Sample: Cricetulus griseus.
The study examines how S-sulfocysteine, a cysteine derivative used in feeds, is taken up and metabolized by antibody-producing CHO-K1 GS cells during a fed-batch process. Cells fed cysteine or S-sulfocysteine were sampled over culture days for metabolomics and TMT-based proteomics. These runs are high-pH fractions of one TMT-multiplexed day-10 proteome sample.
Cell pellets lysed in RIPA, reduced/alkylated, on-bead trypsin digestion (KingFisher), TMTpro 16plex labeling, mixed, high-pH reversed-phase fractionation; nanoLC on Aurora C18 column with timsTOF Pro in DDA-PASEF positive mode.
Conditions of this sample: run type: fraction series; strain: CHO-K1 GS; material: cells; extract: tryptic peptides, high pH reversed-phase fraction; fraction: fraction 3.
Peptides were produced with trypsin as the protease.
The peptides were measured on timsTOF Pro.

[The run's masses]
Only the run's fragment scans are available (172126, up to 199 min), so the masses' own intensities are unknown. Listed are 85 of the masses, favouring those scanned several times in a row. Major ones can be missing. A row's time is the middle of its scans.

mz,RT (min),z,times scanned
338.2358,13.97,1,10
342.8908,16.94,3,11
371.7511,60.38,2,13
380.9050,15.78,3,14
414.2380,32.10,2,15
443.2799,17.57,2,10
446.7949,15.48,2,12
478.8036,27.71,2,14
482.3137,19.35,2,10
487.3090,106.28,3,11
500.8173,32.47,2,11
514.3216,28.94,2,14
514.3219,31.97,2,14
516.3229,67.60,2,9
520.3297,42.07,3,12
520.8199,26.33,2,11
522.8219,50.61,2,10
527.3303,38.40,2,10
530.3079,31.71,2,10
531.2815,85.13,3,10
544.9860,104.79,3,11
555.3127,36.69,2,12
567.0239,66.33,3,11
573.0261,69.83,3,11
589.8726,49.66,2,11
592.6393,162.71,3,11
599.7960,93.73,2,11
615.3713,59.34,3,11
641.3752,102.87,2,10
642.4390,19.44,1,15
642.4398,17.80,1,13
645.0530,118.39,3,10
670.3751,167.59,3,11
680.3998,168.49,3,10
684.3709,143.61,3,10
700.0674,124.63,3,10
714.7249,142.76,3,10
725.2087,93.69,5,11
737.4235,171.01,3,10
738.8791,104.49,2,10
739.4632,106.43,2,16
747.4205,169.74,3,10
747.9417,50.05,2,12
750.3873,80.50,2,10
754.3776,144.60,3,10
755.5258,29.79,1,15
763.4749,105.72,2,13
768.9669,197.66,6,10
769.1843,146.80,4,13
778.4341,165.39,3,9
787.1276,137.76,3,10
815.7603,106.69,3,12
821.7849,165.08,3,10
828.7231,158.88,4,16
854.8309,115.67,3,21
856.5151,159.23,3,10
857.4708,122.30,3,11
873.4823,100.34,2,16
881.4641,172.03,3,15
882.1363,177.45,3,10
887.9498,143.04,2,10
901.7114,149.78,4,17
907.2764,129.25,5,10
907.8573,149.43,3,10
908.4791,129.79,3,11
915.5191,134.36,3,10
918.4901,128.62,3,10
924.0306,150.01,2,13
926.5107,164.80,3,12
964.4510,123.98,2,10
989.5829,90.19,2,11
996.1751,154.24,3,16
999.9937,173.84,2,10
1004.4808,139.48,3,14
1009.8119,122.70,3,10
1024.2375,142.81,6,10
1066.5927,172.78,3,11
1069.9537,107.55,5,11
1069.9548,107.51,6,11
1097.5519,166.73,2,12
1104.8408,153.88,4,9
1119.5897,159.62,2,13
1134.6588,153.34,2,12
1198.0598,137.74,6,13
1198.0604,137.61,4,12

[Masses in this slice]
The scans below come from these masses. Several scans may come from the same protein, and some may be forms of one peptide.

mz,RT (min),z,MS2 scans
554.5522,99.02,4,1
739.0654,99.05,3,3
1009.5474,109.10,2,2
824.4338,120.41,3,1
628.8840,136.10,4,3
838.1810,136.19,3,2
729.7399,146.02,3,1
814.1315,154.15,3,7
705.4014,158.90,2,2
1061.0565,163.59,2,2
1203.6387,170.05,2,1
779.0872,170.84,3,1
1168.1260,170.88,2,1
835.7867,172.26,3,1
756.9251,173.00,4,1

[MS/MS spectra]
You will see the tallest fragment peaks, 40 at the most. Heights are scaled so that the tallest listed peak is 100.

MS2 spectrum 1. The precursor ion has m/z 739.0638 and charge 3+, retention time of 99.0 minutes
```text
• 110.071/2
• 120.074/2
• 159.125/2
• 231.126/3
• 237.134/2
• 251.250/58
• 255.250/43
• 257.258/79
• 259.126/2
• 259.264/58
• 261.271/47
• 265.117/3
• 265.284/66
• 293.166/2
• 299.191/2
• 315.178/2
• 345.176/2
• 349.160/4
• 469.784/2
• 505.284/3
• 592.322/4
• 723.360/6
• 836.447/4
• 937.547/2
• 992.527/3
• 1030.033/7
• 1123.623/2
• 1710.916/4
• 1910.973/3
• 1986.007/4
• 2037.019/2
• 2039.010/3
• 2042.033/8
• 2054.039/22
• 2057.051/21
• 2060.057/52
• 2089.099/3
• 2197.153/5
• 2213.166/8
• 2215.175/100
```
Identified fragments:
y5 937.547
y7 1123.623
b2 505.284
b3 592.322
b4 723.360
b5 836.447
b10 1710.916
p 2215.175
Matches:
1. (tmtpro)-AESMLQQADK(tmtpro)LGC(cam)R 90%
Protein: Plastin-3 (PLS3, O88818)

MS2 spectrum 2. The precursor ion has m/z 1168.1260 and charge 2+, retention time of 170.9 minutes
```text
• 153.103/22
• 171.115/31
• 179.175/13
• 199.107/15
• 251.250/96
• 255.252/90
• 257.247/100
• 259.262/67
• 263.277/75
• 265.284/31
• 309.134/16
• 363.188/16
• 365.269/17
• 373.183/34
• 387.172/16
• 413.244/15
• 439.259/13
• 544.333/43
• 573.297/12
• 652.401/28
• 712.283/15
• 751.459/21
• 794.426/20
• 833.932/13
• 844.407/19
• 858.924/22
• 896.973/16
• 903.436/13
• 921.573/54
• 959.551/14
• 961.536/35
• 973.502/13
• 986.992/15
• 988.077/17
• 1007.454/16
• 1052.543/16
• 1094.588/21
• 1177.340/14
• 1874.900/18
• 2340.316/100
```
Identified fragments:
y5 544.333
b3 652.401
b4 751.459
b6 921.573
Matches:
1. (tmtpro)-FSLVGIGGQDLNDGNPTLTL 60%
Protein: Plastin-3 (PLS3, O88818), if the peptide is right

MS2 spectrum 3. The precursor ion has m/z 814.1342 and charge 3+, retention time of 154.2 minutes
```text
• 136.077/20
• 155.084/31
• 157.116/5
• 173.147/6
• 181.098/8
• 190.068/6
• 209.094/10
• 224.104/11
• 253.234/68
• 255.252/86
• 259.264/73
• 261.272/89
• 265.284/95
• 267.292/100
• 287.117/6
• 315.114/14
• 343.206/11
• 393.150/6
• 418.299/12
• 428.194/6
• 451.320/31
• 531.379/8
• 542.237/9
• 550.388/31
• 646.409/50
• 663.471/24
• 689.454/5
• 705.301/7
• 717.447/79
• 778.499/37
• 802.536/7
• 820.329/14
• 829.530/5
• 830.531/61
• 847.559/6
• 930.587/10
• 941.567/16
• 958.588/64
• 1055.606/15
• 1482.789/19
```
Identified fragments:
y1 451.320
y2 550.388
y3 663.471
y4 778.499
y5 941.567
y6 1055.606
y10 1482.789
b1 418.299
b2 531.379
b3 646.409
b4 717.447
b5 830.531
b6 958.588
a4 689.454
a5 802.536
internal PGC(cam) 315.114
internal PGC(cam)I 428.194
internal PGC(cam)IN 542.237
internal PGC(cam)INY 705.301
imm Y 136.077
Matches:
1. (tmtpro)-LIDAIQPGC(cam)INYDLVK(tmtpro) 99%
Protein: Plastin-3 (PLS3, O88818)

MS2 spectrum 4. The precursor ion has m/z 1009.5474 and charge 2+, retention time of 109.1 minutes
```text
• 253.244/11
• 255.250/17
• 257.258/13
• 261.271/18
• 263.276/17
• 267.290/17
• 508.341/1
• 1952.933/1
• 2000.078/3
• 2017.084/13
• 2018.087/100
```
Identified fragments:
y2 508.341
p 2018.087
Matches:
1. (tmtpro)-LENC(cam)NYAVELGK(tmtpro) 45%
2. (tmtpro)-IENC(cam)NYAVELGK(tmtpro) 15%
Protein: Plastin-3 (PLS3, O88818), if the peptide is right

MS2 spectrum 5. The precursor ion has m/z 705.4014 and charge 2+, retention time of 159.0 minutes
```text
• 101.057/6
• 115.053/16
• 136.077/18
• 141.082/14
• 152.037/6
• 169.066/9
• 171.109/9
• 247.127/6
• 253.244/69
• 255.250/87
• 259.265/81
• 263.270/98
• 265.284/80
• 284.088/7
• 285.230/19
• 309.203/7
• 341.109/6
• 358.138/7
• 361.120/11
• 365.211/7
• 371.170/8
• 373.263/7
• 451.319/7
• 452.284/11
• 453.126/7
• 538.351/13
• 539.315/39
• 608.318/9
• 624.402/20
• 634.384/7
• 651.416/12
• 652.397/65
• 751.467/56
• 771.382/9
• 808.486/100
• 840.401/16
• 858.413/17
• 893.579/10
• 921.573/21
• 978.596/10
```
Identified fragments:
y2 247.127
b1 452.284
b2 539.315
b3 652.397
b4 751.467
b5 808.486
b6 921.573
b7 978.596
b3-H2O 634.384
a3 624.402
a6 893.579
internal GGQD 358.138
Matches:
1. (tmtpro)-FSLVGIGGQDL 99%
Protein: Plastin-3 (PLS3, O88818)

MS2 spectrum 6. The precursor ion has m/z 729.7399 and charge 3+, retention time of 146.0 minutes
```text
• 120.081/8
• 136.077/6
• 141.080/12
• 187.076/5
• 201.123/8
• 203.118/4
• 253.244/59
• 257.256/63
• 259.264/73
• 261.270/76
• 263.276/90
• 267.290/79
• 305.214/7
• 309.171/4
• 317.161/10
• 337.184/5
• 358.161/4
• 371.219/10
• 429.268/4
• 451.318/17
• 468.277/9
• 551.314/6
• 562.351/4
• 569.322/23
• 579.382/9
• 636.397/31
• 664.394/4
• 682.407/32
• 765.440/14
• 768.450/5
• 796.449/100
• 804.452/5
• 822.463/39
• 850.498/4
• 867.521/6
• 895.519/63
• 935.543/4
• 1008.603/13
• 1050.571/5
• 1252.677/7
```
Identified fragments:
y1 451.318
y2 579.382
y3 636.397
y4 765.440
y5 822.463
y6 935.543
y7 1050.571
b1 468.277
b2 569.322
b3 682.407
b4 796.449
b5 895.519
b6 1008.603
b8 1252.677
y2-NH3 562.351
y5-H2O 804.452
b2-H2O 551.314
b3-H2O 664.394
a4 768.450
a5 867.521
internal LED 358.161
imm Y 136.077
cleaved tag 305.214
Matches:
1. (tmtpro)-YTLNVLEDLGEGQK(tmtpro) 99%
Protein: Plastin-3 (PLS3, O88818)

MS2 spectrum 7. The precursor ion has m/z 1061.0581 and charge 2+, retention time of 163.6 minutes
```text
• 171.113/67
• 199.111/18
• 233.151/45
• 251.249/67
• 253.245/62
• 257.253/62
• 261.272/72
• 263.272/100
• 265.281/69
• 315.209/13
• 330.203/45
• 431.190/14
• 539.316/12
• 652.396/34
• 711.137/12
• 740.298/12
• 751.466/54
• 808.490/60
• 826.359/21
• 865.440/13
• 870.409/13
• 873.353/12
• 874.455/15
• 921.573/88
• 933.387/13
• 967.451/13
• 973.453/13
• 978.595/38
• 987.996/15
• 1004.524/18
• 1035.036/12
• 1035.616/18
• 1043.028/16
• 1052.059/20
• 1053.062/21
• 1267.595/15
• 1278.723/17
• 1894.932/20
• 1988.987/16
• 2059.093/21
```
Relative to scan 5, the neutral mass is about 711.31 Da heavier. The peaks in common include scan 5's b2, b3, b4, b5, b6 and b7.
Identified fragments:
y2 233.151
y3 330.203
b2 539.316
b3 652.396
b4 751.466
b5 808.490
b6 921.573
b7 978.595
b8 1035.616
p-H2O^2 1052.059
Matches:
1. (tmtpro)-FSLVGIGGQDLNDGNPTL 99%
Protein: Plastin-3 (PLS3, O88818)

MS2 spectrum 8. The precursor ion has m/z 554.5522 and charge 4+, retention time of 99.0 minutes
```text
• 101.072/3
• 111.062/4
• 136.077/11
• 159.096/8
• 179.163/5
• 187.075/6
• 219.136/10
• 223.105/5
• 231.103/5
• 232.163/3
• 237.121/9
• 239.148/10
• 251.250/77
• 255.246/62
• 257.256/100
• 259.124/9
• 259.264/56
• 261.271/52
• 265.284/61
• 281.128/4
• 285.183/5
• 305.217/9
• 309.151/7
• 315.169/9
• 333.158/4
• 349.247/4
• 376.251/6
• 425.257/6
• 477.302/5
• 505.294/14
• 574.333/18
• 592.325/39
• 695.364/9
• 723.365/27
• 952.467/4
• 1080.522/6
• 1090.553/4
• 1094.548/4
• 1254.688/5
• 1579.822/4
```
The same neutral mass as scan 1, at another charge and at about the same time. The peaks in common include scan 1's b2, b3 and b4.
Identified fragments:
b1 376.251
b2 505.294
b3 592.325
b4 723.365
a2 477.302
imm Q 101.072
cleaved tag 305.217
Matches:
1. (tmtpro)-AESMLQQADK(tmtpro)LGC(cam)R 90%
Protein: Plastin-3 (PLS3, O88818)

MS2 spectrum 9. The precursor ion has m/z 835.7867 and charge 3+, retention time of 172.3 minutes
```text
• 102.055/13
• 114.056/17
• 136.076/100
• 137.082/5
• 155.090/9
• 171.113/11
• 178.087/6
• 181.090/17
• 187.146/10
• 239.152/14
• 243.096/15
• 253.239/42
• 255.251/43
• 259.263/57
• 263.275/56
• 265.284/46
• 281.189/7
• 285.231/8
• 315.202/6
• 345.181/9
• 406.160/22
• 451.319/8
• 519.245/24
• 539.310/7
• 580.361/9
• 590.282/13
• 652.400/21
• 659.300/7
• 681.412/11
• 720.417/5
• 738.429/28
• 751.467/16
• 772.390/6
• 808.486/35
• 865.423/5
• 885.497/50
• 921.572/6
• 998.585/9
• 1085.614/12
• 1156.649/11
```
Relative to scan 7, this peptide measures about 384.24 Da heavier. Recurring here: that scan's b2, b3, b4, b5 and b6.
Identified fragments:
y9 885.497
b2 539.310
b3 652.400
b4 751.467
b5 808.486
b6 921.572
y2-H2O 171.113
Matches:
1. (tmtpro)-FSLVGIGGQDLNDGNPTLTLAV 85%
Protein: Plastin-3 (PLS3, O88818)

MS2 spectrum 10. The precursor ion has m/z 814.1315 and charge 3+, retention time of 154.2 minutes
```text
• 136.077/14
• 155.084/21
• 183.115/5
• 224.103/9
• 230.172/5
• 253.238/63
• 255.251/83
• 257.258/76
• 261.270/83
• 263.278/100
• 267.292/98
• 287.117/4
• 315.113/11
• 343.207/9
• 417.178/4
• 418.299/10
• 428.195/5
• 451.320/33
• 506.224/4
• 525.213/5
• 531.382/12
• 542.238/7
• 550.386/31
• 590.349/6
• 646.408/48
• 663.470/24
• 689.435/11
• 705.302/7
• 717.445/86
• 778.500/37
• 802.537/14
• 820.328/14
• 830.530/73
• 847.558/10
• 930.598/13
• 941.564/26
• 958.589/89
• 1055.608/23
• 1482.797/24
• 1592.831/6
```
Same precursor as scan 3 and at about the same time. The peaks in common include that scan's b6, y1, y2, y3, y4, y5, y6 and y10.
Identified fragments:
y1 451.320
y2 550.386
y3 663.470
y4 778.500
y5 941.564
y6 1055.608
y10 1482.797
b1 418.299
b2 531.382
b3 646.408
b4 717.445
b5 830.530
b6 958.589
y11-H2O 1592.831
a5 802.537
a6 930.598
internal PGC(cam) 315.113
internal PGC(cam)I 428.195
internal INYD 506.224
internal PGC(cam)IN 542.238
internal PGC(cam)INY 705.302
imm Y 136.077
Matches:
1. (tmtpro)-LIDAIQPGC(cam)INYDLVK(tmtpro) 99%
Protein: Plastin-3 (PLS3, O88818)

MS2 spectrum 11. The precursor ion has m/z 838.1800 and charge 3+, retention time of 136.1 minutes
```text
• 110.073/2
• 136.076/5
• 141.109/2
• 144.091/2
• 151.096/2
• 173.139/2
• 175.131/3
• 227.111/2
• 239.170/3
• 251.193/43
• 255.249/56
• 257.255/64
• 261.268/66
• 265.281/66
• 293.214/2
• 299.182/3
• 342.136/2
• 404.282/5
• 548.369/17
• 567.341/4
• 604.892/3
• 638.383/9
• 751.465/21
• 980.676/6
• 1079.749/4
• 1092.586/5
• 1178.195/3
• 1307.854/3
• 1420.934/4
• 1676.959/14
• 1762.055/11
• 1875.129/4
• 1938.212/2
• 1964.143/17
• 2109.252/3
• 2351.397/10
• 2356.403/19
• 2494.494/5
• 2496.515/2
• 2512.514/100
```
Identified fragments:
y2 548.369
y3 980.676
y4 1079.749
y5^2 604.892
y6 1307.854
y7 1420.934
y10 1762.055
y11 1875.129
y13 2109.252
b1 404.282
b2 567.341
b3 638.383
b4 751.465
b7 1092.586
p 2512.514
imm Y 136.076
Matches:
1. (tmtpro)-VYALPEDLVEVK(tmtpro)PK(tmtpro) 99%
Protein: Plastin-3 (PLS3, O88818)

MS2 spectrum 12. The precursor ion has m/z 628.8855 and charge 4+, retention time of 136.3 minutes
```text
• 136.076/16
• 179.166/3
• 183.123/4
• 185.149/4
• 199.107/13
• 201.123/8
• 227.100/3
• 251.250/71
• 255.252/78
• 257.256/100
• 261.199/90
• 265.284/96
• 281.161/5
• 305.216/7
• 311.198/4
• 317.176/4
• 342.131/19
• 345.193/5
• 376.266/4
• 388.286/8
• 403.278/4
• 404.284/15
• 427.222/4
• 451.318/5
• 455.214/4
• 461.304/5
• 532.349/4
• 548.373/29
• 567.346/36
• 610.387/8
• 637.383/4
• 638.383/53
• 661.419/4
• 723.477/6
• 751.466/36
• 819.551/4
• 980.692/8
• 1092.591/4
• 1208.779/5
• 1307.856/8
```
Same neutral mass as scan 11, at another charge and at about the same time. Shared peaks include that scan's b1, b2, b3, b4, b7, y2 and y6.
Identified fragments:
y1 451.318
y2 548.373
y5 1208.779
y6 1307.856
b1 404.284
b2 567.346
b3 638.383
b4 751.466
b7 1092.591
a3 610.387
a4 723.477
internal PED 342.131
internal LPED 455.214
internal EVK(tmtpro) 661.419
imm Y 136.076
cleaved tag 305.216
Matches:
1. (tmtpro)-VYALPEDLVEVK(tmtpro)PK(tmtpro) 99%
Protein: Plastin-3 (PLS3, O88818)

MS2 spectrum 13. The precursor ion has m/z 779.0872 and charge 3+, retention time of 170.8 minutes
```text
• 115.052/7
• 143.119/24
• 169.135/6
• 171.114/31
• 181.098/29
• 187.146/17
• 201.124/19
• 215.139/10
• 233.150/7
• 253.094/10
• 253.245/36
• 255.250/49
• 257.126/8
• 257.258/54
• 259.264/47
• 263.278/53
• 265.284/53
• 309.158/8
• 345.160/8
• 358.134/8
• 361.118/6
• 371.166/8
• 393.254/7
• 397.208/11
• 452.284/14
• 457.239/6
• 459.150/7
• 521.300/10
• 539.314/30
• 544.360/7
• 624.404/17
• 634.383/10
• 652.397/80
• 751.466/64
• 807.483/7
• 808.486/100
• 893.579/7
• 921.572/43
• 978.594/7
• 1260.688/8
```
Compared with scan 9, the neutral mass is about 170.10 Da lighter. Recurring here: scan 9's b2, b3, b4, b5 and b6.
Identified fragments:
y2 233.150
b1 452.284
b2 539.314
b3 652.397
b4 751.466
b5 808.486
b6 921.572
b7 978.594
y2-H2O 215.139
b2-H2O 521.300
b3-H2O 634.383
b10-H2O 1260.688
a3 624.404
a6 893.579
internal GI-CO 143.119
internal GI 171.114
internal SL 201.124
internal GGQD 358.134
Matches:
1. (tmtpro)-FSLVGIGGQDLNDGNPTLTL 90%
Protein: Plastin-3 (PLS3, O88818)

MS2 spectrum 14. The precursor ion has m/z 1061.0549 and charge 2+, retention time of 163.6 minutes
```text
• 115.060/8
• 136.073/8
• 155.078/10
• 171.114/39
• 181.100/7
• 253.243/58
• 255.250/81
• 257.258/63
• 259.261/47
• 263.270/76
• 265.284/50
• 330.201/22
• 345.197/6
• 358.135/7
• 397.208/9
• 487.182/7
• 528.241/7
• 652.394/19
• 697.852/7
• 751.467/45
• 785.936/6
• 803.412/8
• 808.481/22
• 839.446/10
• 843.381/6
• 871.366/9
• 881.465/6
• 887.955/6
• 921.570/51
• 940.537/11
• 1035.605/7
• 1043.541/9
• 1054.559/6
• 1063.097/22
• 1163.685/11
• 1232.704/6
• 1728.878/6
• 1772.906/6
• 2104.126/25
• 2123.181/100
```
The same precursor as scan 7 and at about the same time. Recurring here: scan 7's b3, b4, b5, b6, b8 and y3.
Identified fragments:
y3 330.201
b3 652.394
b4 751.467
b5 808.481
b6 921.570
b8 1035.605
b9 1163.685
Matches:
1. (tmtpro)-FSLVGIGGQDLNDGNPTL 85%
Protein: Plastin-3 (PLS3, O88818)

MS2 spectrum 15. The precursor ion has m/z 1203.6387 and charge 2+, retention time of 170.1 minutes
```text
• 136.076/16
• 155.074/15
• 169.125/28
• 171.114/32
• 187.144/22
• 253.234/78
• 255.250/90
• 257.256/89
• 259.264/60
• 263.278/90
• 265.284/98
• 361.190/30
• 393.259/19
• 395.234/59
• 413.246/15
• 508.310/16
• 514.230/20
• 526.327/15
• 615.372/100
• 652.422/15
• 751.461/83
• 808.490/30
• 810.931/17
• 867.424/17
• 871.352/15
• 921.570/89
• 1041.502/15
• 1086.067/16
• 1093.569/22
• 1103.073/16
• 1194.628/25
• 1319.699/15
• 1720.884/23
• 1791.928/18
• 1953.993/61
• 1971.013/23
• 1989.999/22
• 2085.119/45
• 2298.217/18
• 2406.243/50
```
Relative to scan 13, the neutral mass is about 71.02 Da heavier. Shared peaks include scan 13's b4, b5 and b6.
Identified fragments:
y6 615.372
b4 751.461
b5 808.490
b6 921.570
b15 1791.928
b17 1989.999
b18-H2O 2085.119
p-H2O^2 1194.628
internal PTLTL 526.327
Matches:
1. (tmtpro)-FSLVGIGGQDLNDGNPTLTLA 80%
Protein: Plastin-3 (PLS3, O88818), if the peptide is right

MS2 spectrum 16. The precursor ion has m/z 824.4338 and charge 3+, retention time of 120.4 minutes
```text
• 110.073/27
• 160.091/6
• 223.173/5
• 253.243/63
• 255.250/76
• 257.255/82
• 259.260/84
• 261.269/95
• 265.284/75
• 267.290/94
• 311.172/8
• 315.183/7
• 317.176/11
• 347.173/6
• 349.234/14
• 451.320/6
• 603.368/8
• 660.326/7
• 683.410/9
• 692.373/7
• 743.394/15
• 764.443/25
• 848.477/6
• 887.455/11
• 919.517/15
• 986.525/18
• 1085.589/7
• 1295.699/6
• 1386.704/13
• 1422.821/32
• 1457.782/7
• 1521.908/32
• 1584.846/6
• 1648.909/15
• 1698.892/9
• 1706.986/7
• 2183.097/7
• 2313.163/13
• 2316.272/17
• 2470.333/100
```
Identified fragments:
y6 660.326
y8 887.455
y9 986.525
y10 1085.589
b3 603.368
b6 848.477
b7 919.517
b11 1386.704
b12^2 743.394
b13 1584.846
b14 1698.892
imm H 110.073
Matches:
1. (tmtpro)-ALNSASAIGC(cam)HVVNIGAEDLR 90%
Protein: Plastin-3 (PLS3, O88818)

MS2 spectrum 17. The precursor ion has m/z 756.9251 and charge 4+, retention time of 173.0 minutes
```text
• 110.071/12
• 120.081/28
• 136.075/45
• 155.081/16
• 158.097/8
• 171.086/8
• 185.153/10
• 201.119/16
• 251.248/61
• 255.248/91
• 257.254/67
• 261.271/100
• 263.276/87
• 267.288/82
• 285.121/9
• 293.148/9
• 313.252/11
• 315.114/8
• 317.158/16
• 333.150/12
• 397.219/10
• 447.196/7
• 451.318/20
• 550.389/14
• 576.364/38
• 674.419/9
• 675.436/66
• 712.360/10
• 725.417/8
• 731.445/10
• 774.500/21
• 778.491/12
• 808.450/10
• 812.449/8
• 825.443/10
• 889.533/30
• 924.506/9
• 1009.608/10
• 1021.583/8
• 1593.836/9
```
Relative to scan 3, the neutral mass is about 584.29 Da heavier. Shared peaks include that scan's y1, y2 and y4.
Identified fragments:
y1 451.318
y2 550.389
y4 778.491
b3 576.364
b4 675.436
b5 774.500
b6 889.533
y11-NH3 1593.836
imm Y 136.075
Matches:
1. (tmtpro)-SLAVVDLIDAIQPGC(cam)INYDLVK(tmtpro) 90%
Protein: Plastin-3 (PLS3, O88818)

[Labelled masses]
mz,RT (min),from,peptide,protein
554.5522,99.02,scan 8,(tmtpro)-AESMLQQADK(tmtpro)LGC(cam)R,PLS3
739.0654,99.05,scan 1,(tmtpro)-AESMLQQADK(tmtpro)LGC(cam)R,PLS3
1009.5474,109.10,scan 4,(tmtpro)-LENC(cam)NYAVELGK(tmtpro) (only a guess),"PLS3, if the peptide is right"
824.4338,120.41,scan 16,(tmtpro)-ALNSASAIGC(cam)HVVNIGAEDLR,PLS3
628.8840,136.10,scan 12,(tmtpro)-VYALPEDLVEVK(tmtpro)PK(tmtpro),PLS3
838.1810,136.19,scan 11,(tmtpro)-VYALPEDLVEVK(tmtpro)PK(tmtpro),PLS3
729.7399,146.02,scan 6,(tmtpro)-YTLNVLEDLGEGQK(tmtpro),PLS3
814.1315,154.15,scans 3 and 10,(tmtpro)-LIDAIQPGC(cam)INYDLVK(tmtpro),PLS3
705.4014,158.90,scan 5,(tmtpro)-FSLVGIGGQDL,PLS3
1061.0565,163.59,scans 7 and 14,(tmtpro)-FSLVGIGGQDLNDGNPTL,PLS3
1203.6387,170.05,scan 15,(tmtpro)-FSLVGIGGQDLNDGNPTLTLA (uncertain),"PLS3, if the peptide is right"
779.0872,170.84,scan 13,(tmtpro)-FSLVGIGGQDLNDGNPTLTL,PLS3
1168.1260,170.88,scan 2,(tmtpro)-FSLVGIGGQDLNDGNPTLTL (uncertain),"PLS3, if the peptide is right"
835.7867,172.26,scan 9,(tmtpro)-FSLVGIGGQDLNDGNPTLTLAV,PLS3
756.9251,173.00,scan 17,(tmtpro)-SLAVVDLIDAIQPGC(cam)INYDLVK(tmtpro),PLS3

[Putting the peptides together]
- Scans 1, 3, 5, 6, 7, 8, 9, 10, 11, 12, 13, 14, 16 and 17: 10 peptides of Plastin-3 (PLS3, O88818). These scans cover residues 200-220, 337-350, 476-497, 505-518, 552-573 and 600-613 of its 630 residues. Scans 2, 4 and 15 may belong here too.